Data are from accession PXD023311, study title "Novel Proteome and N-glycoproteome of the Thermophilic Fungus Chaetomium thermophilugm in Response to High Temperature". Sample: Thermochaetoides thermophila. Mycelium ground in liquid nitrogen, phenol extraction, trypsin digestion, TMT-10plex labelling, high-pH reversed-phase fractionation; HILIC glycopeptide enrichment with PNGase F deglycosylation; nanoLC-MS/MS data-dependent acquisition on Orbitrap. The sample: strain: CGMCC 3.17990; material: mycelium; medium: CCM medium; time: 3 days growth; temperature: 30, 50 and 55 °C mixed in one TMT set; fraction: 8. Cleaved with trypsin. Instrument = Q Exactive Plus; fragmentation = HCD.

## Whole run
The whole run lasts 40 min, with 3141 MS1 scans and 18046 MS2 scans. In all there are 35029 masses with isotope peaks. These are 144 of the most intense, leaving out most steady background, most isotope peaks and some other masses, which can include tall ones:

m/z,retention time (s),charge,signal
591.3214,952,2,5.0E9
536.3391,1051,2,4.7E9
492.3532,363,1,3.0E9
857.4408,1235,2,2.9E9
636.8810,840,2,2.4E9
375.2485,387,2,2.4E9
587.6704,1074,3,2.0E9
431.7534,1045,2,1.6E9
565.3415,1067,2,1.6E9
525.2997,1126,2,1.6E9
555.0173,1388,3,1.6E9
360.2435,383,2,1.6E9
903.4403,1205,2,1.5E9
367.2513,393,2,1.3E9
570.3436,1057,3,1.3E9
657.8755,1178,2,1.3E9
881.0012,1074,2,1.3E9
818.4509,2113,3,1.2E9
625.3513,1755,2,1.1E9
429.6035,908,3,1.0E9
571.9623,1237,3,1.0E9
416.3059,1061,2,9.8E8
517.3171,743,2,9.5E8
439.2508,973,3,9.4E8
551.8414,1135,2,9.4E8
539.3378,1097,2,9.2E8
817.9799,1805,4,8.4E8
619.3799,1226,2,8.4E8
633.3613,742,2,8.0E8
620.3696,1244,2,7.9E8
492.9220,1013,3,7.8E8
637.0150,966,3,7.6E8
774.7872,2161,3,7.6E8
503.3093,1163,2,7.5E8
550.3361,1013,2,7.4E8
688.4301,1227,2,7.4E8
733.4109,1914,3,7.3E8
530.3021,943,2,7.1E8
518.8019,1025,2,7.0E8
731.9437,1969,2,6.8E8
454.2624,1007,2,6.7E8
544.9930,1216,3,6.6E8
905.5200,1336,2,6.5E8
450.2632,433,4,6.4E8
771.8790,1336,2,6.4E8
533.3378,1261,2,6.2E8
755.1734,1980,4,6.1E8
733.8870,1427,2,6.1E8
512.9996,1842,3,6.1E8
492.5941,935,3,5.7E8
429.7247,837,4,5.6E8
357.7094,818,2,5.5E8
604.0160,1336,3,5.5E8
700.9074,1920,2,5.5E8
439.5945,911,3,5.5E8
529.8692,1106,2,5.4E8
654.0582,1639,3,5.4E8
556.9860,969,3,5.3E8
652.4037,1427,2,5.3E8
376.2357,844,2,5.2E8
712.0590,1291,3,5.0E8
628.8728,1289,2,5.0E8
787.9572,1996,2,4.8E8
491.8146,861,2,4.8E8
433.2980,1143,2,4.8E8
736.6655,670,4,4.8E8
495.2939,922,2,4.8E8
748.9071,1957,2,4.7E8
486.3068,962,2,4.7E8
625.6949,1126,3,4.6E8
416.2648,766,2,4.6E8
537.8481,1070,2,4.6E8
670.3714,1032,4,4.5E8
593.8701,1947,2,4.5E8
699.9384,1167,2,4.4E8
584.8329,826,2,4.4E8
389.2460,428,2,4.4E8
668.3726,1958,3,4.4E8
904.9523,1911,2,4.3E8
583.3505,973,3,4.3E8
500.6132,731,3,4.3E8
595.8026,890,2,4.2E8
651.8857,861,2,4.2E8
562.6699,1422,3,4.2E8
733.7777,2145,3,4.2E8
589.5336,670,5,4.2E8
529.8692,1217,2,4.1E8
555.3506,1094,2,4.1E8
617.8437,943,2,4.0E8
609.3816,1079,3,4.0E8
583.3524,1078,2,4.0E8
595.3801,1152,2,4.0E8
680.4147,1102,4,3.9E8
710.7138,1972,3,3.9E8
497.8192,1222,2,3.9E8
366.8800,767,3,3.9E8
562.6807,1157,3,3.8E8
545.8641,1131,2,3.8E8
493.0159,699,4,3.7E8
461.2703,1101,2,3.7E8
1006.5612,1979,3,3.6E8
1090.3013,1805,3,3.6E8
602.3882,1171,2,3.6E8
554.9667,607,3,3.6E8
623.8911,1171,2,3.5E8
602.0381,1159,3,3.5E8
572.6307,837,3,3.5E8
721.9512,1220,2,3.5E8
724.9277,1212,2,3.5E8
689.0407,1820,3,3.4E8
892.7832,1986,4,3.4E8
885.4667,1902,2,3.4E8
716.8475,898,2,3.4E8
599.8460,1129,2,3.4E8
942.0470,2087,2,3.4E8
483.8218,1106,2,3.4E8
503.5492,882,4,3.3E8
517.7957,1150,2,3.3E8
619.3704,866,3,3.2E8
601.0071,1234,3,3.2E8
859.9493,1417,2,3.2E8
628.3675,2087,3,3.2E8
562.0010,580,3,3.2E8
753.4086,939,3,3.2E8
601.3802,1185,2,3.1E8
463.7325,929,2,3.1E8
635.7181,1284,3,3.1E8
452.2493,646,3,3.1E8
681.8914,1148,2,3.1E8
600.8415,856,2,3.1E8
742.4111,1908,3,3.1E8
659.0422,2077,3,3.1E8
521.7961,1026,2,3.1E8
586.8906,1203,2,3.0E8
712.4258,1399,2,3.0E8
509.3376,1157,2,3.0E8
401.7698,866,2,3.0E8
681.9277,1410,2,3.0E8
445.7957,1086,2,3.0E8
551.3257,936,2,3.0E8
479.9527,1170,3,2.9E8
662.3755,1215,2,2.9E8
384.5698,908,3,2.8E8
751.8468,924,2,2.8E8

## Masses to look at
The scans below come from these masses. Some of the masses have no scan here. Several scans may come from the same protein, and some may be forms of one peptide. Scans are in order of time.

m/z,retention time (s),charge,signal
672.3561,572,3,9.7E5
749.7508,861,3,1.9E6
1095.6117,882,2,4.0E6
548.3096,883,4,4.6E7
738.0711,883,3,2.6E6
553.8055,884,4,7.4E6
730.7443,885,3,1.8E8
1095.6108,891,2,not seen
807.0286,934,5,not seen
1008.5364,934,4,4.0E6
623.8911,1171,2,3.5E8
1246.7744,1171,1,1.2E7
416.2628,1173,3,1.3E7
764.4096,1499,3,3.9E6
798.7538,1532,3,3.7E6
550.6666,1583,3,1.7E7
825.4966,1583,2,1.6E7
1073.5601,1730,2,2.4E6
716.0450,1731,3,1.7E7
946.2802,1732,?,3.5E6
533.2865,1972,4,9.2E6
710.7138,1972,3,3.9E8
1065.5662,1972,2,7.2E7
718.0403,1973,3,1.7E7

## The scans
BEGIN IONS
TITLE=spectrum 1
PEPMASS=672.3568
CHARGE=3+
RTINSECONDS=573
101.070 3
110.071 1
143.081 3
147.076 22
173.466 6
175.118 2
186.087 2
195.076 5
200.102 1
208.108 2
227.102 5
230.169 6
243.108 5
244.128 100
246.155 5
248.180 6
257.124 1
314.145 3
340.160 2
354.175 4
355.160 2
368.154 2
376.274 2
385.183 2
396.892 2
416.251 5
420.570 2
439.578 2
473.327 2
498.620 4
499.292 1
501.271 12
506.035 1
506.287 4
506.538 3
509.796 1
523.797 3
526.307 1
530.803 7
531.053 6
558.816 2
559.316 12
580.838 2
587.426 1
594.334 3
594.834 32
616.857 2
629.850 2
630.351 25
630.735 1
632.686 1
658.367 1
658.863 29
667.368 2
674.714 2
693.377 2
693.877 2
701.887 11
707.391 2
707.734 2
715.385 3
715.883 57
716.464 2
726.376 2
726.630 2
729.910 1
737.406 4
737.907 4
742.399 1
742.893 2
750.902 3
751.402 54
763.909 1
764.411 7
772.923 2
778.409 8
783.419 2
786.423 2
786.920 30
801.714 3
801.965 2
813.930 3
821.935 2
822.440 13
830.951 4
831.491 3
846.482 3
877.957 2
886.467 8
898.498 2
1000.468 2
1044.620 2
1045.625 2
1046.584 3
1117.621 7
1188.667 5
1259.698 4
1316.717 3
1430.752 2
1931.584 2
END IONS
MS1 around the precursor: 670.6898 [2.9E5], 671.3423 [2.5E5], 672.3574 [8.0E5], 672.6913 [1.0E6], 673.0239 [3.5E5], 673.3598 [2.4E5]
Peak labels: 101.07 [immonium Q], 143.08 [AA internal], 147.08 [y1], 186.09 [NA internal], 200.10 [AQ internal], 227.10 [y2-NH3], 230.17 [intact tag], 243.11 [AGN internal], 244.13 [y2], 257.12 [NAA internal], 314.15 [AAGN internal], 354.18 [y3-H2O], 355.16 [y3-NH3], 416.25 [b3(2+)], 523.80 [b6(2+)], 559.32 [b7(2+)], 587.43 [b1], 594.83 [b8(2+)], 630.35 [b9(2+)], 658.86 [b10(2+)], 715.88 [b11(2+)], 716.46 [b2], 742.40 [b12-H2O(2+)], 742.89 [b12-NH3(2+)], 751.40 [b12(2+)], 778.41 [b13-NH3(2+)], 786.92 [b13(2+)], 813.93 [b14-NH3(2+)], 822.44 [b14(2+)], 831.49 [b3], 877.96 [b15-NH3(2+)], 886.47 [b15(2+)], 1046.58 [b6], 1117.62 [b7], 1188.67 [b8], 1259.70 [b9], 1316.72 [b10], 1430.75 [b11]
Proposed peptide: [TMT6plex]-K[TMT6plex]EDSGAAAAGNAAAQPQ - 0.99

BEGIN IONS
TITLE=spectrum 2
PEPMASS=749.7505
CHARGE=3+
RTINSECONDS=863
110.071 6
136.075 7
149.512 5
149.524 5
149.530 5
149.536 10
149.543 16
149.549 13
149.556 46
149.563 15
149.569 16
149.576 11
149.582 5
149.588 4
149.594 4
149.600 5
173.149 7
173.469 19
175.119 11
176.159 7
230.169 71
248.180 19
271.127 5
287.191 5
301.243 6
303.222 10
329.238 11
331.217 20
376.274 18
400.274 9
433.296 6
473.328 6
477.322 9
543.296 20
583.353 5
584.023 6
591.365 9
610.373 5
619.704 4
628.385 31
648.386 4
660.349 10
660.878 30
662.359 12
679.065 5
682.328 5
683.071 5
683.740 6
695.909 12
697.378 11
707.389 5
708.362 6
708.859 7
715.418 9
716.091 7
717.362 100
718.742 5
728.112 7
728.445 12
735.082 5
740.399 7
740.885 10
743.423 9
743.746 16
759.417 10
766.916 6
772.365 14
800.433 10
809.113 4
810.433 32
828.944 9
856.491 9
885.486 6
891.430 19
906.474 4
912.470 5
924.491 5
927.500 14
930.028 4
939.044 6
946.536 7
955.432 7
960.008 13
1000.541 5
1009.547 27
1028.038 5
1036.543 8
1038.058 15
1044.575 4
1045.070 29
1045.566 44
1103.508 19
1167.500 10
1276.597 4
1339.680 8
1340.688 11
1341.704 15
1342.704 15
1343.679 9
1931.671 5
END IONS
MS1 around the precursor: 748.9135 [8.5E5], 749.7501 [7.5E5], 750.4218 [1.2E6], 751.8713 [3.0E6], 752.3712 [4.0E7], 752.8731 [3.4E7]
Peak labels: 230.17 [intact tag], 301.24 [a1], 329.24 [b1], 376.27 [y1], 400.27 [b2], 477.32 [y2], 591.37 [y3], 610.37 [b4-H2O], 628.39 [b4], 660.88 [y7(2+)], 715.42 [b5], 743.75 [precursor-H2O(3+)], 766.92 [y9(2+)], 810.43 [y10(2+)], 828.94 [b11(2+)], 924.49 [y12(2+)], 927.50 [b7], 960.01 [y13(2+)]
Proposed peptide: [TMT6plex]-VAIDSPDK[TMT6plex]AE[Carbamidomethyl]DNTK[TMT6plex] - 0.40; alternatively [TMT6plex]-VAIDSPDK[TMT6plex]AED[Carbamidomethyl]NTK[TMT6plex] - 0.35
The doubt is over which residue is modified.

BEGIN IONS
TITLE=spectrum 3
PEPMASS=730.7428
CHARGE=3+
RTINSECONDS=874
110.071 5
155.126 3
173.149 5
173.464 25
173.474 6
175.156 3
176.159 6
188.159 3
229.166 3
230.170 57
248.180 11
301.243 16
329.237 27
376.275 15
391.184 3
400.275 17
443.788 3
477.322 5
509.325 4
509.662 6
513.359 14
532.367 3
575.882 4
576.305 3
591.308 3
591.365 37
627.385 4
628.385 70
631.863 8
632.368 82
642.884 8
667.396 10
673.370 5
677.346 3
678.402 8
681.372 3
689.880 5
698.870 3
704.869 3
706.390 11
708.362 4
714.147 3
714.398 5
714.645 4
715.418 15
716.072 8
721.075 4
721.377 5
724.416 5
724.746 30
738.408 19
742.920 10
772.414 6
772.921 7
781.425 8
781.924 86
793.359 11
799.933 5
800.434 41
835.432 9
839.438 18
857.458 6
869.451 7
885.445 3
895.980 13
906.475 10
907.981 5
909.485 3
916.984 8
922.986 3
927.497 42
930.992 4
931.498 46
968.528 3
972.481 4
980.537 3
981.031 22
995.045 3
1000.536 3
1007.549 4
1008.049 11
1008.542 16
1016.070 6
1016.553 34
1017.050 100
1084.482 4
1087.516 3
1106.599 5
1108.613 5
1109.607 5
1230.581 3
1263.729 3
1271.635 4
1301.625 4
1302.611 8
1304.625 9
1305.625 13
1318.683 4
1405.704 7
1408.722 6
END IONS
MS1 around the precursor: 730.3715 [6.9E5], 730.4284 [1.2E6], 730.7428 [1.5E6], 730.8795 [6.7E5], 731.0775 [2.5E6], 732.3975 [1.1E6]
Peak labels: 230.17 [intact tag], 301.24 [a1], 329.24 [b1], 376.28 [y1], 400.28 [b2], 477.32 [y2], 513.36 [b3], 591.37 [y3], 628.39 [b4], 632.37 [y7(2+)], 642.88 [b8(2+)], 673.37 [DK[TMT6plex]AE internal], 678.40 [b9(2+)], 681.37 [y8-NH3(2+)], 689.88 [y8(2+)], 706.39 [y4], 715.42 [b5], 724.75 [precursor-H2O(3+)], 738.41 [y9(2+)], 742.92 [b10(2+)], 772.92 [y10-H2O(2+)], 781.92 [y10(2+)], 800.43 [b11(2+)], 835.43 [y5], 839.44 [y11(2+)], 857.46 [b12(2+)], 885.45 [PDK[TMT6plex]AED internal], 895.98 [y12(2+)], 906.48 [y6], 907.98 [b13(2+)], 909.49 [b7-H2O], 922.99 [y13-NH3(2+)], 927.50 [b7], 931.50 [y13(2+)], 1263.73 [y7]
Proposed peptide: [TMT6plex]-VAIDSPDK[TMT6plex]AEDNTK[TMT6plex] - 0.99

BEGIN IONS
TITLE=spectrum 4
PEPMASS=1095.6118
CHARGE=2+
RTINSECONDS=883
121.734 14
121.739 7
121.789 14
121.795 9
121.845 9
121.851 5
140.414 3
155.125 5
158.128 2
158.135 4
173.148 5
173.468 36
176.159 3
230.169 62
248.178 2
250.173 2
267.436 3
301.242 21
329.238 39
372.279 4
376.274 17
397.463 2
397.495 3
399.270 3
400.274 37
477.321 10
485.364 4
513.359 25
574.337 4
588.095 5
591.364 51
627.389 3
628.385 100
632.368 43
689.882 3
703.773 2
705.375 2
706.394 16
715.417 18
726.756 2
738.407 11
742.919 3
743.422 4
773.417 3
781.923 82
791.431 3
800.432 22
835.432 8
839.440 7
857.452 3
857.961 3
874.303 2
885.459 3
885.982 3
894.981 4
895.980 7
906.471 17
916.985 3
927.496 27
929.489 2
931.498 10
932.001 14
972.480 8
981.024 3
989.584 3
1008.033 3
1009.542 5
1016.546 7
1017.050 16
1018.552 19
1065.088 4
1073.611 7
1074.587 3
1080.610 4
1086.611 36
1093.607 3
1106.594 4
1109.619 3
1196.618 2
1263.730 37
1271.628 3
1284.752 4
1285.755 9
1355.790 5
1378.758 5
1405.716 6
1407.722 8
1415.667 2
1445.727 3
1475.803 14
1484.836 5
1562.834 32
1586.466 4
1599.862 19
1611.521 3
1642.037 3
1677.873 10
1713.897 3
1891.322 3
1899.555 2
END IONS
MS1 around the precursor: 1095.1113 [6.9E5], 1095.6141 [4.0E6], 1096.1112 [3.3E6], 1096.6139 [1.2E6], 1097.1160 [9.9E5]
The same neutral mass as scan 3, in a different charge state and at about the same time. The peaks in common include that scan's y7, y7(2+), y8(2+), y9(2+), y10(2+), y11(2+), y12(2+) and y13(2+).
Peak labels: 230.17 [intact tag], 301.24 [a1], 329.24 [b1], 372.28 [a2], 376.27 [y1], 400.27 [b2], 477.32 [y2], 485.36 [a3], 513.36 [b3], 574.34 [y3-NH3], 591.36 [y3], 628.39 [b4], 632.37 [y7(2+)], 689.88 [y8(2+)], 706.39 [y4], 715.42 [b5], 738.41 [y9(2+)], 742.92 [b10(2+)], 743.42 [b10(2+)+i], 773.42 [y10-NH3(2+)], 781.92 [y10(2+)], 791.43 [b11-H2O(2+)], 800.43 [b11(2+)], 835.43 [y5], 839.44 [y11(2+)], 857.45 [b12(2+)], 857.96 [b12(2+)+i], 895.98 [y12(2+)], 906.47 [y6], 927.50 [b7], 931.50 [y13(2+)], 932.00 [y13(2+)+i], 1086.61 [precursor-H2O(2+)], 1263.73 [y7], 1284.75 [b8], 1355.79 [b9], 1378.76 [y8], 1475.80 [y9], 1484.84 [b10], 1562.83 [y10], 1599.86 [b11], 1677.87 [y11], 1713.90 [b12]
Proposed peptide: [TMT6plex]-VAIDSPDK[TMT6plex]AEDNTK[TMT6plex] - 0.99

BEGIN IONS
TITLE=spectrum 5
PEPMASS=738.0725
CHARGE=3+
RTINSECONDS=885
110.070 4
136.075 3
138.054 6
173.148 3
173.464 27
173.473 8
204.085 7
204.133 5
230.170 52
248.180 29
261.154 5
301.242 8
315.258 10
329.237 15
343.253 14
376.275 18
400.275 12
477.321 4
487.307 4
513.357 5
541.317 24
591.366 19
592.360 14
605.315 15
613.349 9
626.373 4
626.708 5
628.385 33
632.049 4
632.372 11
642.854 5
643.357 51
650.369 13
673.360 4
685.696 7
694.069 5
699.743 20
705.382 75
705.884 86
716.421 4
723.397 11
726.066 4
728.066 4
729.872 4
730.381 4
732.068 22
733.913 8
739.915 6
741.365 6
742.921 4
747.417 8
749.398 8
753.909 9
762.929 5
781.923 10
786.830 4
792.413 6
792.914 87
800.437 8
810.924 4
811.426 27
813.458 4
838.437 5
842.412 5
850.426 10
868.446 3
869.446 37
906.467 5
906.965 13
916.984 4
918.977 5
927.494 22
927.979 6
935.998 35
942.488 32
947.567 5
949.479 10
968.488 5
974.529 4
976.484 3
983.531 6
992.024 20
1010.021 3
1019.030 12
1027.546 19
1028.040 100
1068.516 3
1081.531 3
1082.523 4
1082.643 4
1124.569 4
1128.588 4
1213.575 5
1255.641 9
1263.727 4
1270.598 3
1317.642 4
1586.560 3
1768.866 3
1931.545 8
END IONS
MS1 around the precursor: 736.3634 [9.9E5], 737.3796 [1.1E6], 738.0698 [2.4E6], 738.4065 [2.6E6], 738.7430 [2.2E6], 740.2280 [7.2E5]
Compared with scan 4, the neutral mass is about 21.99 Da heavier. The peaks in common include scan 4's b3, b4, y1, y2, y3, y6, y7 and y7(2+). Moved by the same mass, divided by the ion's charge: that scan's b7 to 949.48, b10(2+) to 753.91, b11(2+) to 811.43, b12(2+) to 868.45, y9(2+) to 749.40.
Peak labels: 230.17 [intact tag], 301.24 [a1], 329.24 [b1], 376.28 [y1], 400.28 [b2], 477.32 [y2], 513.36 [b3], 591.37 [y3], 628.39 [b4], 632.37 [y7(2+)], 732.07 [precursor-H2O(3+)], 749.40 [y9(2+)], 753.91 [b10(2+)], 792.91 [y10(2+)], 811.43 [b11(2+)], 850.43 [y11(2+)], 868.45 [b12(2+)], 906.47 [y6], 906.97 [y12(2+)], 918.98 [b13(2+)], 942.49 [y13(2+)], 949.48 [b7], 1263.73 [y7]
Proposed peptide: [TMT6plex]-VAIDSPDK[TMT6plex]AEDNTK[TMT6plex] + a sodium ion in place of a proton (+21.982 Da) (site open) - 0.90

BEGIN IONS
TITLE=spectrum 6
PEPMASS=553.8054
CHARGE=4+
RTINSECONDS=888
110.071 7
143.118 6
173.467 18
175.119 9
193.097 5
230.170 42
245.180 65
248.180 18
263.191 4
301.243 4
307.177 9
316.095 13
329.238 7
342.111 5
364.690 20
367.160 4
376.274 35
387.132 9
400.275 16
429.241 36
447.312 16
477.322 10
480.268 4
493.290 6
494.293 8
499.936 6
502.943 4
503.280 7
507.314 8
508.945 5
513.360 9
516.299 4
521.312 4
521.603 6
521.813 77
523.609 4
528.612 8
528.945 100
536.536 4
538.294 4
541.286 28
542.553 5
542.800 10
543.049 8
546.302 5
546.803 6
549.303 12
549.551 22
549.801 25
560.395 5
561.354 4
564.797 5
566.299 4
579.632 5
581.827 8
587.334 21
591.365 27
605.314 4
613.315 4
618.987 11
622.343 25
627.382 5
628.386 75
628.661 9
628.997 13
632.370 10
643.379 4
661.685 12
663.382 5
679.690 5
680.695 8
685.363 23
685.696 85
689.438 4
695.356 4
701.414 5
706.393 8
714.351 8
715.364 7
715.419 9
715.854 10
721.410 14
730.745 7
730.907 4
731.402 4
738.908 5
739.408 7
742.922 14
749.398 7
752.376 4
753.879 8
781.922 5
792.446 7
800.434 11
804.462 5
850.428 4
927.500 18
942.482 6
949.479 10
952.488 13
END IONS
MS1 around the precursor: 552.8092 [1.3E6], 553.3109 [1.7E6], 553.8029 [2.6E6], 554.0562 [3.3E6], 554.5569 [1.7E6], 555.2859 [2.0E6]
Same neutral mass as scan 5, at another charge and at about the same time. A modification may sit on another residue here, which would move the fragments between the two sites. The peaks in common include that scan's b3, b4, y1, y2, y3, y9(2+), y11(2+) and y13(2+).
Peak labels: 230.17 [intact tag], 301.24 [a1], 329.24 [b1], 364.69 [y4(2+)], 376.27 [y1], 400.28 [b2], 429.24 [y7(3+)], 477.32 [y2], 499.94 [y9(3+)], 513.36 [b3], 528.95 [y10(3+)], 549.30 [precursor-H2O(4+)], 549.55 [precursor-NH3(4+)], 549.80 [precursor-NH3(4+)+i], 591.37 [y3], 628.39 [b4], 628.66 [y13(3+)], 629.00 [y13(3+)+i], 695.36 [K[TMT6plex]AED[Cation:Na] internal], 715.42 [b5], 742.92 [b10(2+)], 749.40 [y9(2+)], 850.43 [y11(2+)], 927.50 [b7], 942.48 [y13(2+)]
Proposed peptide: [TMT6plex]-VAIDSPDK[TMT6plex]AEDNTK[TMT6plex] with a sodium ion in place of a proton (+21.982 Da); the site is not settled - 0.90

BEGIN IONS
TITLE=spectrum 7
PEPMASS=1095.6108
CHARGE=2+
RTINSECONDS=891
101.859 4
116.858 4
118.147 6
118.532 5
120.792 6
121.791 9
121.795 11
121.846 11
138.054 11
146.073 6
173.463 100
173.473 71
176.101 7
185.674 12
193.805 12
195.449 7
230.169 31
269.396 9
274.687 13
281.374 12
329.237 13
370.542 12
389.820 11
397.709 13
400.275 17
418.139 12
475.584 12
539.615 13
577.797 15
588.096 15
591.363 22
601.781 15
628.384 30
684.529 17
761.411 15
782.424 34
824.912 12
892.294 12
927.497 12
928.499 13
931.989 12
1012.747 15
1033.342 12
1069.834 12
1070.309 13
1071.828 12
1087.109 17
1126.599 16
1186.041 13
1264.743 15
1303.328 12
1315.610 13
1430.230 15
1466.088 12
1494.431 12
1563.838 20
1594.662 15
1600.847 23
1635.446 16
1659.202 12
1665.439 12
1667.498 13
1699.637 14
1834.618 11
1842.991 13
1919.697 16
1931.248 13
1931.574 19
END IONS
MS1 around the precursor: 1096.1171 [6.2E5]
The same neutral mass as scan 3, at another charge and at about the same time. The peaks in common include scan 3's b1, b2, b4, b7 and y3.
Peak labels: 230.17 [intact tag], 329.24 [b1], 400.28 [b2], 591.36 [y3], 628.38 [b4], 927.50 [b7], 928.50 [b7+i], 1087.11 [precursor-NH3(2+)]
Proposed peptide: [TMT6plex]-VAIDSPDK[TMT6plex]AEDNTK[TMT6plex] - 0.90

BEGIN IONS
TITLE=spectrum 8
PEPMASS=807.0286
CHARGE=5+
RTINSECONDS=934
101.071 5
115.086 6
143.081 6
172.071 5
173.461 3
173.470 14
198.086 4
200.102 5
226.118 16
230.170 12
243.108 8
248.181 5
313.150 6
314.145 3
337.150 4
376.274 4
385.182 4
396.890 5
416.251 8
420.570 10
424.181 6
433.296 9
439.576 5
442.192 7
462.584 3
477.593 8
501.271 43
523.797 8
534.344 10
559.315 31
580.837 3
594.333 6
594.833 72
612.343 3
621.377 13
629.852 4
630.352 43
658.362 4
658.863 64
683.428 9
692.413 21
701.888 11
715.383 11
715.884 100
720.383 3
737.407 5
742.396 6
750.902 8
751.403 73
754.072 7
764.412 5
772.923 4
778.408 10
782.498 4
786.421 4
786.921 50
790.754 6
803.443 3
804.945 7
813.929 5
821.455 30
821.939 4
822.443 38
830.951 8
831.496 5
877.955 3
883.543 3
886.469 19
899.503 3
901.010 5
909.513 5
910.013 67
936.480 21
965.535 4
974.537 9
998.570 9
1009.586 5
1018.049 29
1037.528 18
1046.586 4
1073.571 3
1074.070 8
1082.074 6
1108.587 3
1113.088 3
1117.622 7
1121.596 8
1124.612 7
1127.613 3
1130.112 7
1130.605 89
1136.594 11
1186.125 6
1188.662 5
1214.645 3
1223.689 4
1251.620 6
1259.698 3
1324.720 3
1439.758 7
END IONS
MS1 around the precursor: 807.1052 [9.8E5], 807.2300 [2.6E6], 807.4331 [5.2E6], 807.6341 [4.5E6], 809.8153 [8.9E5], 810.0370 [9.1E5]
Compared with scan 1, the neutral mass is about 2016.06 Da heavier. The peaks in common include that scan's b9, b9(2+), b10(2+), b11(2+), b12(2+), b13(2+), b14(2+) and b15(2+).
Peak labels: 101.07 [immonium Q], 115.09 [AA-CO internal], 143.08 [AA internal], 172.07 [GN internal], 200.10 [AQ internal], 226.12 [QP internal], 230.17 [intact tag], 243.11 [AGN internal], 313.15 [PQS internal], 314.15 [AAGN internal], 376.27 [y1], 416.25 [b3(2+)], 433.30 [y2], 442.19 [PQSE internal], 523.80 [b6(2+)], 534.34 [y3], 559.32 [b7(2+)], 594.83 [b8(2+)], 621.38 [y4], 630.35 [b9(2+)], 658.86 [b10(2+)], 683.43 [PLK[TMT6plex]D internal], 692.41 [y5], 715.88 [b11(2+)], 742.40 [b12-H2O(2+)], 751.40 [b12(2+)], 754.07 [y17(3+)], 778.41 [b13-NH3(2+)], 782.50 [PLK[TMT6plex]DV internal], 786.92 [b13(2+)], 804.95 [y11(2+)], 813.93 [b14-NH3(2+)], 821.46 [y6], 822.44 [b14(2+)], 831.50 [b3], 877.96 [b15-NH3(2+)], 883.54 [PLK[TMT6plex]DVT internal], 886.47 [b15(2+)], 901.01 [y13-H2O(2+)], 910.01 [y13(2+)], 936.48 [y7], 965.54 [y14-H2O(2+)], 974.54 [y14(2+)], 1018.05 [y15(2+)], 1037.53 [y8], 1046.59 [b6], 1073.57 [y16-NH3(2+)], 1074.07 [y16-NH3(2+)+i], 1082.07 [y16(2+)], 1117.62 [b7], 1121.60 [y17-H2O(2+)], 1130.61 [y17(2+)], 1136.59 [y9], 1186.13 [y18-NH3(2+)], 1188.66 [b8], 1251.62 [y10], 1259.70 [b9], 1439.76 [b23-NH3(2+)]
Proposed peptide: [TMT6plex]-K[TMT6plex]EDSGAAAAGNAAAQPQSEPLK[TMT6plex]DVTN[Deamidated]EASTGK[TMT6plex] - 0.99

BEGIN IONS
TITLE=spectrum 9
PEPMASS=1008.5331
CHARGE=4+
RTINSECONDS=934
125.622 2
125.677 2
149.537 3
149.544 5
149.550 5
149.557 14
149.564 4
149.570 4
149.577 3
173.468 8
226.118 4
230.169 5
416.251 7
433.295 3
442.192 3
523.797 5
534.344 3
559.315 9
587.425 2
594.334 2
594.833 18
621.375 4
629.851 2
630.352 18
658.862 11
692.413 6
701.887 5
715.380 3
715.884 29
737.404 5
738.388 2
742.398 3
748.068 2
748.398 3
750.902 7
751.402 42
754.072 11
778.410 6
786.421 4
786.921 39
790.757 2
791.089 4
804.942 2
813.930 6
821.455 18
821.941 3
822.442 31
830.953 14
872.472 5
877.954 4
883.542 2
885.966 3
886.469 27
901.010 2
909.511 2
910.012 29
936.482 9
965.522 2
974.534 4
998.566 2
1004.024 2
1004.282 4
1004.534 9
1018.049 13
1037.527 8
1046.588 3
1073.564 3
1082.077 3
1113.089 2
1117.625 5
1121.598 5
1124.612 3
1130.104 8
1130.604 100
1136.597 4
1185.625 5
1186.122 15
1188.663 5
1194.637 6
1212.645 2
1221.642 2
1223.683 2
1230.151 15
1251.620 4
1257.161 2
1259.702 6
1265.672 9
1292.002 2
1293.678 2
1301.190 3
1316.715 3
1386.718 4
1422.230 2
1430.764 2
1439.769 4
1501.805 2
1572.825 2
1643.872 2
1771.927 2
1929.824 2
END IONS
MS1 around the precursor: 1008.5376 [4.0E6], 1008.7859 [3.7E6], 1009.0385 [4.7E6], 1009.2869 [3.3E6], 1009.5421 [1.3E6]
Same neutral mass as scan 8, at another charge and at about the same time. The peaks in common include scan 8's y10, y11(2+), y13(2+), y14(2+), y15(2+), y16(2+), y17(2+) and y17(3+).
Peak labels: 226.12 [QP internal], 230.17 [intact tag], 416.25 [b3(2+)], 433.30 [y2], 442.19 [PQSE internal], 523.80 [b6(2+)], 534.34 [y3], 559.32 [b7(2+)], 587.43 [b1], 594.83 [b8(2+)], 621.38 [y4], 630.35 [b9(2+)], 658.86 [b10(2+)], 692.41 [y5], 715.88 [b11(2+)], 742.40 [b12-H2O(2+)], 751.40 [b12(2+)], 754.07 [y17(3+)], 778.41 [b13-NH3(2+)], 786.92 [b13(2+)], 804.94 [y11(2+)], 813.93 [b14-NH3(2+)], 821.46 [y6], 822.44 [b14(2+)], 877.95 [b15-NH3(2+)], 883.54 [PLK[TMT6plex]DVT internal], 886.47 [b15(2+)], 901.01 [y13-H2O(2+)], 910.01 [y13(2+)], 936.48 [y7], 965.52 [y14-H2O(2+)], 974.53 [y14(2+)], 1004.02 [precursor-H2O(4+)], 1004.28 [precursor-NH3(4+)], 1004.53 [precursor-NH3(4+)+i], 1018.05 [y15(2+)], 1037.53 [y8], 1046.59 [b6], 1073.56 [y16-NH3(2+)], 1082.08 [y16(2+)], 1117.63 [b7], 1121.60 [y17-H2O(2+)], 1130.60 [y17(2+)], 1136.60 [y9], 1185.63 [y18-H2O(2+)], 1186.12 [y18-NH3(2+)], 1188.66 [b8], 1194.64 [y18(2+)], 1221.64 [y19-NH3(2+)], 1230.15 [y19(2+)], 1251.62 [y10], 1257.16 [y20-NH3(2+)], 1259.70 [b9], 1265.67 [y20(2+)], 1301.19 [y21(2+)], 1316.72 [b10], 1386.72 [y23(2+)], 1422.23 [y24(2+)], 1430.76 [b11], 1439.77 [b23-NH3(2+)], 1501.81 [b12], 1572.83 [b13], 1643.87 [b14], 1771.93 [b15]
Proposed peptide: [TMT6plex]-K[TMT6plex]EDSGAAAAGNAAAQPQSEPLK[TMT6plex]DVTN[Deamidated]EASTGK[TMT6plex] - 0.99

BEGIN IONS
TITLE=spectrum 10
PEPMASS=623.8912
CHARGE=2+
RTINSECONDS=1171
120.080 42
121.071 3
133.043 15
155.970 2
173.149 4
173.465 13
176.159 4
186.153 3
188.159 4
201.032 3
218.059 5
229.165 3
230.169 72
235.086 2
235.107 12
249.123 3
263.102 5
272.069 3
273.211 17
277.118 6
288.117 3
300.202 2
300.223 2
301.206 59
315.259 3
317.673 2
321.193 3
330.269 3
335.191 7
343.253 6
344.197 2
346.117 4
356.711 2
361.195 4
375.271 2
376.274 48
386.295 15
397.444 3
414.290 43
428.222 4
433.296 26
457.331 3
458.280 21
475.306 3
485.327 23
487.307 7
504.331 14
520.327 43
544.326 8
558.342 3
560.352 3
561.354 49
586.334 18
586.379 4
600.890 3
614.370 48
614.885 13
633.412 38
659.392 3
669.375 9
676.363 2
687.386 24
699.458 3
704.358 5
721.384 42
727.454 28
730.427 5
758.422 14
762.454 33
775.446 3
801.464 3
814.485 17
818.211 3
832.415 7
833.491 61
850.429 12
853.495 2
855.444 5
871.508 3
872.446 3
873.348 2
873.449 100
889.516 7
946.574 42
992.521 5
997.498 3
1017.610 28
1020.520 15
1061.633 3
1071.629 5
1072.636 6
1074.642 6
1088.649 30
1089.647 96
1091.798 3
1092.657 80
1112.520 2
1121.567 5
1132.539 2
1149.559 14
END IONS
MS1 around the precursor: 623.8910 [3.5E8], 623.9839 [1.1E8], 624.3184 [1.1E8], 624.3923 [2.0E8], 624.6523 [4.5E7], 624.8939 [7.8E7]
Peak labels: 230.17 [intact tag], 273.21 [a1], 301.21 [b1], 376.27 [y1], 386.30 [a2], 414.29 [b2], 433.30 [y2], 457.33 [a3], 485.33 [b3], 520.33 [y3], 586.38 [a4], 614.37 [b4], 614.89 [precursor-H2O(2+)], 633.41 [y4], 699.46 [a5], 727.45 [b5], 762.45 [y5], 814.49 [b6], 833.49 [y6], 853.50 [b7-H2O], 871.51 [b7], 946.57 [y7]
Proposed peptide: [TMT6plex]-AIAELSGK[TMT6plex] - 0.99
Another precursor seems to contribute: [TMT6plex]-LDQTADFEC[Carbamidomethyl]GQK[TMT6plex] [z=3] - 458.28 [b2], 504.33 [y2], 561.35 [y3], 586.33 [b3], 687.39 [b4], 721.38 [y4], 758.42 [b5], 850.43 [y5], 873.45 [b6], 997.50 [y6], 1020.52 [b7], 1112.52 [y7], 1149.56 [b8]

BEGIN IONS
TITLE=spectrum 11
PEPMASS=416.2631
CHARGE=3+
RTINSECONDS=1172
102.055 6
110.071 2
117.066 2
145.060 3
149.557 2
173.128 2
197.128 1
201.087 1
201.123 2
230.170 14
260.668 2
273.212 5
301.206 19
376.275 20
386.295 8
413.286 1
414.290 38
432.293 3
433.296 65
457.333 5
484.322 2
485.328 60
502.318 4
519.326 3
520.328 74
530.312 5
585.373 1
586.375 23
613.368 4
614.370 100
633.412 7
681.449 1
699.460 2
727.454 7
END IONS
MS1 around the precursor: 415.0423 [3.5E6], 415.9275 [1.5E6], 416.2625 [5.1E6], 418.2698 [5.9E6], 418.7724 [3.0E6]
The same neutral mass as scan 10, at another charge and at about the same time. Recurring here: scan 10's b2, b3, b4, b5, y1, y2, y3 and y4.
Peak labels: 102.06 [immonium E], 117.07 [SG-CO internal], 145.06 [SG internal], 173.13 [LS-CO internal], 201.09 [AE internal], 201.12 [LS internal], 230.17 [intact tag], 260.67 [y3(2+)], 273.21 [a1], 301.21 [b1], 376.28 [y1], 386.30 [a2], 414.29 [b2], 433.30 [y2], 457.33 [a3], 485.33 [b3], 502.32 [y3-H2O], 520.33 [y3], 586.38 [a4], 614.37 [b4], 633.41 [y4], 699.46 [a5], 727.45 [b5]
Proposed peptide: [TMT6plex]-AIAELSGK[TMT6plex] - 0.99

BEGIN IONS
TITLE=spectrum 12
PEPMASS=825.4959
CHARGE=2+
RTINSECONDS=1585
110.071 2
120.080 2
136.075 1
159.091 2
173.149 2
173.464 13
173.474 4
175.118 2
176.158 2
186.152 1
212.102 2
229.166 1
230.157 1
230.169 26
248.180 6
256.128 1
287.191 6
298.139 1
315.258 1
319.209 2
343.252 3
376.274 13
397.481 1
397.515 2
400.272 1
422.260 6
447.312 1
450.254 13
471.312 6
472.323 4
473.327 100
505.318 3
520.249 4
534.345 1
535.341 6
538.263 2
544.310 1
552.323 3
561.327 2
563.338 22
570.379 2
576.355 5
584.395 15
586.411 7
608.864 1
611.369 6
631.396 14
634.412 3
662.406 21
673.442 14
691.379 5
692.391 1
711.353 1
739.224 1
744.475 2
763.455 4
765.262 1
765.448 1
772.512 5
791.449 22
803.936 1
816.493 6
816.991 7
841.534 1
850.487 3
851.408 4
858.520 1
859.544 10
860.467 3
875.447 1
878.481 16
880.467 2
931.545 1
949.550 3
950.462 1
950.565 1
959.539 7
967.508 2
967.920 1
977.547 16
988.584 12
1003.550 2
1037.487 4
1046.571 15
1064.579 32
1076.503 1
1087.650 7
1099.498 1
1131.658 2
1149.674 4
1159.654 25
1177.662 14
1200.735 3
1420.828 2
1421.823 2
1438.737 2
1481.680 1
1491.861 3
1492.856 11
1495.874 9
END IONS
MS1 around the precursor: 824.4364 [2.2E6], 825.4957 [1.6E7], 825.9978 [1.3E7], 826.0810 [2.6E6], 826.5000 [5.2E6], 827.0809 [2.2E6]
Peak labels: 136.08 [immonium Y], 230.17 [intact tag], 287.19 [b1], 376.27 [y1], 422.26 [a2], 450.25 [b2], 473.33 [y2], 535.34 [a3], 563.34 [b3], 586.41 [y3], 634.41 [a4], 662.41 [b4], 673.44 [y4], 763.46 [a5], 772.51 [y5], 791.45 [b5], 816.49 [precursor-H2O(2+)], 816.99 [precursor-H2O(2+)+i], 841.53 [y6-H2O], 850.49 [a6], 859.54 [y6], 860.47 [b6-H2O], 878.48 [b6], 949.55 [a7], 959.54 [b7-H2O], 977.55 [b7], 988.58 [y7], 1046.57 [b8-H2O], 1064.58 [b8], 1087.65 [y8], 1149.67 [a9], 1159.65 [b9-H2O], 1177.66 [b9], 1200.74 [y9]
Proposed peptide: [TMT6plex]-GYLVESVSIPK[TMT6plex] - 0.99

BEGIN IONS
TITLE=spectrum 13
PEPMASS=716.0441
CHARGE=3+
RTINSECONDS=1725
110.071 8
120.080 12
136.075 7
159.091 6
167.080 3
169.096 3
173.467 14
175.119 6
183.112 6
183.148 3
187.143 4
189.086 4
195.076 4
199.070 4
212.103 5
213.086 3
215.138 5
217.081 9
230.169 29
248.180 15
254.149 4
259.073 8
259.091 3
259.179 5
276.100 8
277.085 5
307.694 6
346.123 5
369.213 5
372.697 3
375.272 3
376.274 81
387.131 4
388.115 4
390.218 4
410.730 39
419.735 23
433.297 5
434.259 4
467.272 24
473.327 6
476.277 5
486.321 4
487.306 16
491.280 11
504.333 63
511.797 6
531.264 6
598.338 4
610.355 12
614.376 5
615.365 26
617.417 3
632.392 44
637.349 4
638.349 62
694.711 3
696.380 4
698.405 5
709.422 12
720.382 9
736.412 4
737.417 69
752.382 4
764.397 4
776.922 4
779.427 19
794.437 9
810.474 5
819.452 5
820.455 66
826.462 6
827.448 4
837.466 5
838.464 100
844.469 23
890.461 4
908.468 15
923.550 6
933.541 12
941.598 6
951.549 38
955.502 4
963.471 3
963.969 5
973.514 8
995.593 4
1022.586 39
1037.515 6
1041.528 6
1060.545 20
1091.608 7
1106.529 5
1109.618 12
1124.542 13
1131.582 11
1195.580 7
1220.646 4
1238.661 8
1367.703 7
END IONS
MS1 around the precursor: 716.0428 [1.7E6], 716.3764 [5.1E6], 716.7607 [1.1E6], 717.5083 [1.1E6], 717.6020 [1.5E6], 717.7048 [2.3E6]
Peak labels: 120.08 [immonium F], 187.14 [TL-CO internal], 189.09 [SE-CO internal], 199.07 [SE-H2O internal], 215.14 [TL internal], 217.08 [SE internal], 230.17 [intact tag], 259.07 [EM[Oxidation]-H2O internal], 259.09 [EE internal], 276.10 [M[Oxidation]Q internal], 277.09 [EM[Oxidation] internal], 346.12 [SEE internal], 376.27 [y1], 390.22 [y4(2+)], 434.26 [b2], 486.32 [y2-H2O], 487.31 [y2-NH3], 491.28 [b3], 504.33 [y2], 610.36 [a4], 615.37 [y3-NH3], 632.39 [y3], 638.35 [b4], 694.71 [precursor-CH4SO(3+)], 709.42 [a5], 737.42 [b5], 779.43 [y4], 810.47 [a6], 820.46 [b6-H2O], 838.46 [b6], 844.47 [y5-CH4SO], 890.46 [y5-H2O], 908.47 [y5], 923.55 [a7], 933.54 [b7-H2O], 951.55 [b7], 973.51 [y6-CH4SO], 1022.59 [b8], 1037.52 [y6], 1060.55 [y7-CH4SO], 1091.61 [b9-H2O], 1106.53 [y7-H2O], 1109.62 [b9], 1124.54 [y7], 1131.58 [y8-CH4SO], 1195.58 [y8], 1220.65 [b10-H2O], 1238.66 [b10], 1367.70 [b11]
Proposed peptide: [TMT6plex]-GFGFVTLASEEM[Oxidation]QQK[TMT6plex] - 0.99

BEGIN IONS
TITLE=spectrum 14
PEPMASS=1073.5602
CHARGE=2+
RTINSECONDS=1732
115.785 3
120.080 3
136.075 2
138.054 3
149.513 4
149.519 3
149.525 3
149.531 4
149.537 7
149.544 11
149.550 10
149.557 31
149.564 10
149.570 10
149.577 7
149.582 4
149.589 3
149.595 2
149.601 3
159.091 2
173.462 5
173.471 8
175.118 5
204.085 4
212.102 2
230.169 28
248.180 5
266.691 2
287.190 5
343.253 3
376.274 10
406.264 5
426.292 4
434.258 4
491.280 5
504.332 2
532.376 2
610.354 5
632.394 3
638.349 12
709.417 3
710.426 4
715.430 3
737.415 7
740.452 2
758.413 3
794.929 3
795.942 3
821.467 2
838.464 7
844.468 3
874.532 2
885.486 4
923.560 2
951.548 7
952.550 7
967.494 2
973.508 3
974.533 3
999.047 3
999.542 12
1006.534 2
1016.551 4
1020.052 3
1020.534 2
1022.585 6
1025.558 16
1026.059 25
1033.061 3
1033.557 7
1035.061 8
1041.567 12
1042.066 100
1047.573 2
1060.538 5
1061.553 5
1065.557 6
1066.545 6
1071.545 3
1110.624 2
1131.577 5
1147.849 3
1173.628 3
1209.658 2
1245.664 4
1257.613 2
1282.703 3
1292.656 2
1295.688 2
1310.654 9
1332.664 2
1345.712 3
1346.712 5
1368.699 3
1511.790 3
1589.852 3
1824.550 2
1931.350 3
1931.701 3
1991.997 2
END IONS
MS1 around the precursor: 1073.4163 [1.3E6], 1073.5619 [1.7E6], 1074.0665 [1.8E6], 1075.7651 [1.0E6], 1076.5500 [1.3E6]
Same neutral mass as scan 13, at another charge and at about the same time. Shared peaks include scan 13's b4, b5, b6, b7, b8, y1, y2 and y3.
Peak labels: 120.08 [immonium F], 230.17 [intact tag], 287.19 [b1], 376.27 [y1], 406.26 [a2], 434.26 [b2], 491.28 [b3], 504.33 [y2], 610.35 [a4], 632.39 [y3], 638.35 [b4], 709.42 [a5], 715.43 [y4-CH4SO], 737.42 [b5], 838.46 [b6], 844.47 [y5-CH4SO], 951.55 [b7], 952.55 [b7+i], 973.51 [y6-CH4SO], 1022.59 [b8], 1041.57 [precursor-CH4SO(2+)], 1060.54 [y7-CH4SO], 1131.58 [y8-CH4SO], 1345.71 [y10-CH4SO], 1346.71 [y10-CH4SO+i]
Proposed peptide: [TMT6plex]-GFGFVTLASEEM[Oxidation]QQK[TMT6plex] - 0.90

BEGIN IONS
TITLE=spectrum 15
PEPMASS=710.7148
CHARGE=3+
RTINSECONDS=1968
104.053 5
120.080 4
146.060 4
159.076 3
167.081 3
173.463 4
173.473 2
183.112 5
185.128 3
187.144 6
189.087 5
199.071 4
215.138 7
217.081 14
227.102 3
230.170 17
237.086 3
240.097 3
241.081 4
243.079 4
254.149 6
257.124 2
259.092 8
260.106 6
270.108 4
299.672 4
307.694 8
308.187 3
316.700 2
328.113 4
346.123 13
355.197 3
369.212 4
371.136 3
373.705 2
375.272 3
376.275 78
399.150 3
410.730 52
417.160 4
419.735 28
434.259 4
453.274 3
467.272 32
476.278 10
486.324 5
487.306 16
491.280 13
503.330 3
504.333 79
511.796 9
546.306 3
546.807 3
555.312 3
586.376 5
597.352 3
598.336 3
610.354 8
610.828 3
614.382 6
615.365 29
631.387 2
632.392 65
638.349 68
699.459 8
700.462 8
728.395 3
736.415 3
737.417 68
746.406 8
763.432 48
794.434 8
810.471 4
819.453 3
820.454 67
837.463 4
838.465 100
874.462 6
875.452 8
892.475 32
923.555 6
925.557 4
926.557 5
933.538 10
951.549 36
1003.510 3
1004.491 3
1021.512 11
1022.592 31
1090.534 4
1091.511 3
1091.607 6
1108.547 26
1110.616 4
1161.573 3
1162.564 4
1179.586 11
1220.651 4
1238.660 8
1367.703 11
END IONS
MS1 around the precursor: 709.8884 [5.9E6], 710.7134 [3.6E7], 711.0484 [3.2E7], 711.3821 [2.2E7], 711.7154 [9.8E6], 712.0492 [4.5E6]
Relative to scan 14, this peptide measures about 15.98 Da lighter. Recurring here: that scan's b4, b5, b6, b7, b8, y1, y2 and y3.
Peak labels: 104.05 [immonium M], 120.08 [immonium F], 159.08 [AS internal], 185.13 [LA internal], 187.14 [TL-CO internal], 189.09 [SE-CO internal], 199.07 [SE-H2O internal], 215.14 [TL internal], 217.08 [SE internal], 230.17 [intact tag], 241.08 [EE-H2O internal], 257.12 [QQ internal], 259.09 [EE internal], 260.11 [MQ internal], 308.19 [y3-NH3(2+)], 316.70 [y3(2+)], 328.11 [SEE-H2O internal], 346.12 [SEE internal], 373.71 [y4-NH3(2+)], 376.28 [y1], 417.16 [ASEE internal], 434.26 [b2], 486.32 [y2-H2O], 487.31 [y2-NH3], 491.28 [b3], 504.33 [y2], 610.35 [a4], 614.38 [y3-H2O], 615.37 [y3-NH3], 632.39 [y3], 638.35 [b4], 737.42 [b5], 746.41 [y4-NH3], 763.43 [y4], 810.47 [a6], 820.45 [b6-H2O], 838.47 [b6], 874.46 [y5-H2O], 875.45 [y5-NH3], 892.48 [y5], 923.56 [a7], 933.54 [b7-H2O], 951.55 [b7], 1003.51 [y6-H2O], 1004.49 [y6-NH3], 1021.51 [y6], 1022.59 [b8], 1090.53 [y7-H2O], 1091.61 [b9-H2O], 1108.55 [y7], 1161.57 [y8-H2O], 1162.56 [y8-NH3], 1179.59 [y8], 1220.65 [b10-H2O], 1238.66 [b10], 1367.70 [b11]
Proposed peptide: [TMT6plex]-GFGFVTLASEEMQQK[TMT6plex] - 0.99

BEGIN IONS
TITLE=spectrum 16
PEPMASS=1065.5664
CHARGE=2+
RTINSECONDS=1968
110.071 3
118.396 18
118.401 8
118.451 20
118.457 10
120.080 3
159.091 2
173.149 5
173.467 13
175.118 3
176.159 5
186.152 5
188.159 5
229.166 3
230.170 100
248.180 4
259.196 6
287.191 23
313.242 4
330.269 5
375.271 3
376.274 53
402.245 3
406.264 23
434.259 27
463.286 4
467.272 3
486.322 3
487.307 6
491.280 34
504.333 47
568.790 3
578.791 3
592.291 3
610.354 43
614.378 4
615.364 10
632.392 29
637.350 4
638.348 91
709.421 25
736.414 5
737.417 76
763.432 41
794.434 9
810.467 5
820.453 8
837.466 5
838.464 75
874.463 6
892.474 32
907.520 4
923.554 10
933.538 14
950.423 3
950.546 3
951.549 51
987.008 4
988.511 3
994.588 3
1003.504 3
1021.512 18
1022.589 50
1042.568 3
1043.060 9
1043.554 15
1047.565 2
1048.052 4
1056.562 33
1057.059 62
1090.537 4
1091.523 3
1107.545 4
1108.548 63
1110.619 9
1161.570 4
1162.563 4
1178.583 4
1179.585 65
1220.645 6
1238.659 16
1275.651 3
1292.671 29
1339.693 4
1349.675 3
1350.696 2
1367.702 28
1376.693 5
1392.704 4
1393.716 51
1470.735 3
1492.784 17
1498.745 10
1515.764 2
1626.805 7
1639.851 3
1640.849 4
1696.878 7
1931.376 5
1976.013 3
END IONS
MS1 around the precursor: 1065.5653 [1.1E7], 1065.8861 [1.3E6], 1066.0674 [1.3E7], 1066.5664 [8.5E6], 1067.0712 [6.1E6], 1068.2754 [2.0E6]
Same neutral mass as scan 15, at another charge and at about the same time. Recurring here: scan 15's y1, y2, y3, y4, y5, y6, y7 and y8.
Peak labels: 120.08 [immonium F], 230.17 [intact tag], 259.20 [a1], 287.19 [b1], 376.27 [y1], 406.26 [a2], 434.26 [b2], 463.29 [a3], 486.32 [y2-H2O], 487.31 [y2-NH3], 491.28 [b3], 504.33 [y2], 610.35 [a4], 614.38 [y3-H2O], 615.36 [y3-NH3], 632.39 [y3], 638.35 [b4], 709.42 [a5], 737.42 [b5], 763.43 [y4], 810.47 [a6], 820.45 [b6-H2O], 838.46 [b6], 874.46 [y5-H2O], 892.47 [y5], 923.55 [a7], 933.54 [b7-H2O], 951.55 [b7], 994.59 [a8], 1003.50 [y6-H2O], 1021.51 [y6], 1022.59 [b8], 1056.56 [precursor-H2O(2+)], 1057.06 [precursor-NH3(2+)], 1090.54 [y7-H2O], 1091.52 [y7-NH3], 1108.55 [y7], 1161.57 [y8-H2O], 1162.56 [y8-NH3], 1179.59 [y8], 1220.65 [b10-H2O], 1238.66 [b10], 1275.65 [y9-NH3], 1292.67 [y9], 1367.70 [b11], 1376.69 [y10-NH3], 1393.72 [y10], 1492.78 [y11], 1498.75 [b12], 1626.81 [b13], 1639.85 [y12], 1640.85 [y12+i], 1696.88 [y13]
Proposed peptide: [TMT6plex]-GFGFVTLASEEMQQK[TMT6plex] - 0.99

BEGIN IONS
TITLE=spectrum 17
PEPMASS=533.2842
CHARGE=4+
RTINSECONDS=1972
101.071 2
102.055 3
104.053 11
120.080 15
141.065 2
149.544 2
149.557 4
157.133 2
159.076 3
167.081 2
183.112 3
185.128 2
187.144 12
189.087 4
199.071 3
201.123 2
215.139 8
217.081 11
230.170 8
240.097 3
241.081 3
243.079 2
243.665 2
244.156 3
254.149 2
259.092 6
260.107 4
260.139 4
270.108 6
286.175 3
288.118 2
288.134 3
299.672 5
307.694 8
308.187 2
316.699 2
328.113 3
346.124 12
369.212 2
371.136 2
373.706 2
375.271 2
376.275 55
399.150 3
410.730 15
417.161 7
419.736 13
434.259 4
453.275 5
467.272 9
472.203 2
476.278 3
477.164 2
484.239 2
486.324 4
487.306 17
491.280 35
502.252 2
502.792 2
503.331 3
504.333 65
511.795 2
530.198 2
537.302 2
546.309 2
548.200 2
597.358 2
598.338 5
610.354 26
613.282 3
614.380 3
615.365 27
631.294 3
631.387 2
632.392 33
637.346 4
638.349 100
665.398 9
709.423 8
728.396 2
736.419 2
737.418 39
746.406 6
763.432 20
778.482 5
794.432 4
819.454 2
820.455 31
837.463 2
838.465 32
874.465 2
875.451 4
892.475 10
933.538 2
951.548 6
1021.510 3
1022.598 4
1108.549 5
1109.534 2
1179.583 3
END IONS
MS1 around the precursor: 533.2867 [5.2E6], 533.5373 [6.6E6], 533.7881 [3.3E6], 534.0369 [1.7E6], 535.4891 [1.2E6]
The same neutral mass as scan 16, in a different charge state and at about the same time. Recurring here: scan 16's y1, y2, y3, y4, y5, y6, y7 and y8.
Peak labels: 101.07 [immonium Q], 102.06 [immonium E], 104.05 [immonium M], 120.08 [immonium F], 141.07 [AS-H2O internal], 157.13 [LA-CO internal], 159.08 [AS internal], 183.11 [VT-H2O internal], 185.13 [LA internal], 187.14 [TL-CO internal], 189.09 [SE-CO internal], 199.07 [SE-H2O internal], 201.12 [VT internal], 215.14 [TL internal], 217.08 [SE internal], 230.17 [intact tag], 241.08 [EE-H2O internal], 244.16 [y2-NH3(2+)], 259.09 [EE internal], 260.11 [MQ internal], 270.11 [ASE-H2O internal], 286.18 [TLA internal], 288.12 [ASE internal], 308.19 [y3-NH3(2+)], 316.70 [y3(2+)], 328.11 [SEE-H2O internal], 346.12 [SEE internal], 373.71 [y4-NH3(2+)], 376.28 [y1], 417.16 [ASEE internal], 434.26 [b2], 477.16 [SEEM internal], 486.32 [y2-H2O], 487.31 [y2-NH3], 491.28 [b3], 502.25 [y6-H2O(2+)], 504.33 [y2], 610.35 [a4], 614.38 [y3-H2O], 615.37 [y3-NH3], 632.39 [y3], 638.35 [b4], 709.42 [a5], 737.42 [b5], 746.41 [y4-NH3], 763.43 [y4], 820.46 [b6-H2O], 838.47 [b6], 874.47 [y5-H2O], 875.45 [y5-NH3], 892.48 [y5], 933.54 [b7-H2O], 951.55 [b7], 1021.51 [y6], 1108.55 [y7], 1179.58 [y8]
Proposed peptide: [TMT6plex]-GFGFVTLASEEMQQK[TMT6plex] - 0.90

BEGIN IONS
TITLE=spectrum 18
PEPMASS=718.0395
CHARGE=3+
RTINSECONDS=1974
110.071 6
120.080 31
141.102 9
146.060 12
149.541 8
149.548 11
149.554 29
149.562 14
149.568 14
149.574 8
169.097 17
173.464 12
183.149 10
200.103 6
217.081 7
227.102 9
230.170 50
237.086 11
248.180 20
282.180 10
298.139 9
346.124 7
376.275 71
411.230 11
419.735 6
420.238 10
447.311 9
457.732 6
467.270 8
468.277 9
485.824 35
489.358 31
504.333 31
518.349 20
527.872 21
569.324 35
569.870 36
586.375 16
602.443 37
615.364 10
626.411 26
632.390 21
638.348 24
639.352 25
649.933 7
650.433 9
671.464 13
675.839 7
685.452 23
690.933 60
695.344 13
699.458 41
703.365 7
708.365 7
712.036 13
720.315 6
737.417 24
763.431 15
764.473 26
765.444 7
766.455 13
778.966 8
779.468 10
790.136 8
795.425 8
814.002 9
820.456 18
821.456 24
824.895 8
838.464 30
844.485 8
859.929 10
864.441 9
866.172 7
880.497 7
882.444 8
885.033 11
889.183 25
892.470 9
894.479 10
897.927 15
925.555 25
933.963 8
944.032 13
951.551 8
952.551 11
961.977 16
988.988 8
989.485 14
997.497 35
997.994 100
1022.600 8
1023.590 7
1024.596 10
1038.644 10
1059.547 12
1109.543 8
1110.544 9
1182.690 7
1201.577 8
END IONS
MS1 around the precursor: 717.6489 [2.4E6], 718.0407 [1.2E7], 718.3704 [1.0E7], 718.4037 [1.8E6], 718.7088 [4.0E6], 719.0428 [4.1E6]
Against scan 15, the neutral mass is about 21.97 Da heavier. The peaks in common include scan 15's b5, b6, b7, y1, y2, y3, y4 and y5. Shifted by that mass: that scan's y8 to 1201.58.
Peak labels: 120.08 [immonium F], 230.17 [intact tag], 376.28 [y1], 504.33 [y2], 615.36 [y3-NH3], 632.39 [y3], 638.35 [b4], 712.04 [precursor-H2O(3+)], 737.42 [b5], 763.43 [y4], 820.46 [b6-H2O], 838.46 [b6], 859.93 [y13(2+)], 892.47 [y5], 951.55 [b7], 1201.58 [y8]
Proposed peptide: [TMT6plex]-GFGFVTLASEEMQQK[TMT6plex] with a sodium ion in place of a proton (+21.982 Da); the site is not settled - 0.90

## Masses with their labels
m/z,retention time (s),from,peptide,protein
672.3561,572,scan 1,[TMT6plex]-K[TMT6plex]EDSGAAAAGNAAAQPQ,RRM domain-containing protein (G0S6C7)
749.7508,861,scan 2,[TMT6plex]-VAIDSPDK[TMT6plex]AE[Carbamidomethyl]DNTK[TMT6plex] (only a guess),"RRM domain-containing protein (G0S6C7), if the peptide is right"
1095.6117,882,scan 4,[TMT6plex]-VAIDSPDK[TMT6plex]AEDNTK[TMT6plex],RRM domain-containing protein (G0S6C7)
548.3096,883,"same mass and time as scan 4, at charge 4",[TMT6plex]-VAIDSPDK[TMT6plex]AEDNTK[TMT6plex],RRM domain-containing protein (G0S6C7)
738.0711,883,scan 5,[TMT6plex]-VAIDSPDK[TMT6plex]AEDNTK[TMT6plex] with a sodium ion in place of a proton (+21.982 Da); the site is not settled,RRM domain-containing protein (G0S6C7)
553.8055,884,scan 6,"[TMT6plex]-VAIDSPDK[TMT6plex]AEDNTK[TMT6plex], carrying a sodium ion in place of a proton (+21.982 Da) at an undetermined site",RRM domain-containing protein (G0S6C7)
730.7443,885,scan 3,[TMT6plex]-VAIDSPDK[TMT6plex]AEDNTK[TMT6plex],RRM domain-containing protein (G0S6C7)
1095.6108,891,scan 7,[TMT6plex]-VAIDSPDK[TMT6plex]AEDNTK[TMT6plex],RRM domain-containing protein (G0S6C7)
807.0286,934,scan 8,[TMT6plex]-K[TMT6plex]EDSGAAAAGNAAAQPQSEPLK[TMT6plex]DVTN[Deamidated]EASTGK[TMT6plex],RRM domain-containing protein (G0S6C7)
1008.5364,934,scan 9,[TMT6plex]-K[TMT6plex]EDSGAAAAGNAAAQPQSEPLK[TMT6plex]DVTN[Deamidated]EASTGK[TMT6plex],RRM domain-containing protein (G0S6C7)
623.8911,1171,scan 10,[TMT6plex]-AIAELSGK[TMT6plex],RRM domain-containing protein (G0S6C7)
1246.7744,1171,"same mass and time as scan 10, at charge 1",[TMT6plex]-AIAELSGK[TMT6plex],RRM domain-containing protein (G0S6C7)
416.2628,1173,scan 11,[TMT6plex]-AIAELSGK[TMT6plex],RRM domain-containing protein (G0S6C7)
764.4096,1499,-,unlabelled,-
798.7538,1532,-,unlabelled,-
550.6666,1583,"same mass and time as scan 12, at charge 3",[TMT6plex]-GYLVESVSIPK[TMT6plex],RRM domain-containing protein (G0S6C7)
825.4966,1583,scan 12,[TMT6plex]-GYLVESVSIPK[TMT6plex],RRM domain-containing protein (G0S6C7)
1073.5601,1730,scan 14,[TMT6plex]-GFGFVTLASEEM[Oxidation]QQK[TMT6plex],RRM domain-containing protein (G0S6C7)
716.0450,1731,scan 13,[TMT6plex]-GFGFVTLASEEM[Oxidation]QQK[TMT6plex],RRM domain-containing protein (G0S6C7)
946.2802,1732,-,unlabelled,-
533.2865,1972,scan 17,[TMT6plex]-GFGFVTLASEEMQQK[TMT6plex],RRM domain-containing protein (G0S6C7)
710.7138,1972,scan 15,[TMT6plex]-GFGFVTLASEEMQQK[TMT6plex],RRM domain-containing protein (G0S6C7)
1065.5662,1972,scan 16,[TMT6plex]-GFGFVTLASEEMQQK[TMT6plex],RRM domain-containing protein (G0S6C7)
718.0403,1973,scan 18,[TMT6plex]-GFGFVTLASEEMQQK[TMT6plex] + a sodium ion in place of a proton (+21.982 Da) (site open),RRM domain-containing protein (G0S6C7)

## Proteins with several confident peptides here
- Scans 1, 3, 4, 5, 6, 7, 8, 9, 10, 11, 12, 13, 14, 15, 16, 17 and 18: 6 peptides of RRM domain-containing protein (CTHT_0034440, G0S6C7, Chaetomium thermophilum). These scans cover residues 75-85, 109-116, 182-213, 296-310 and 329-342 of its 369 residues. Scan 2 may belong here too.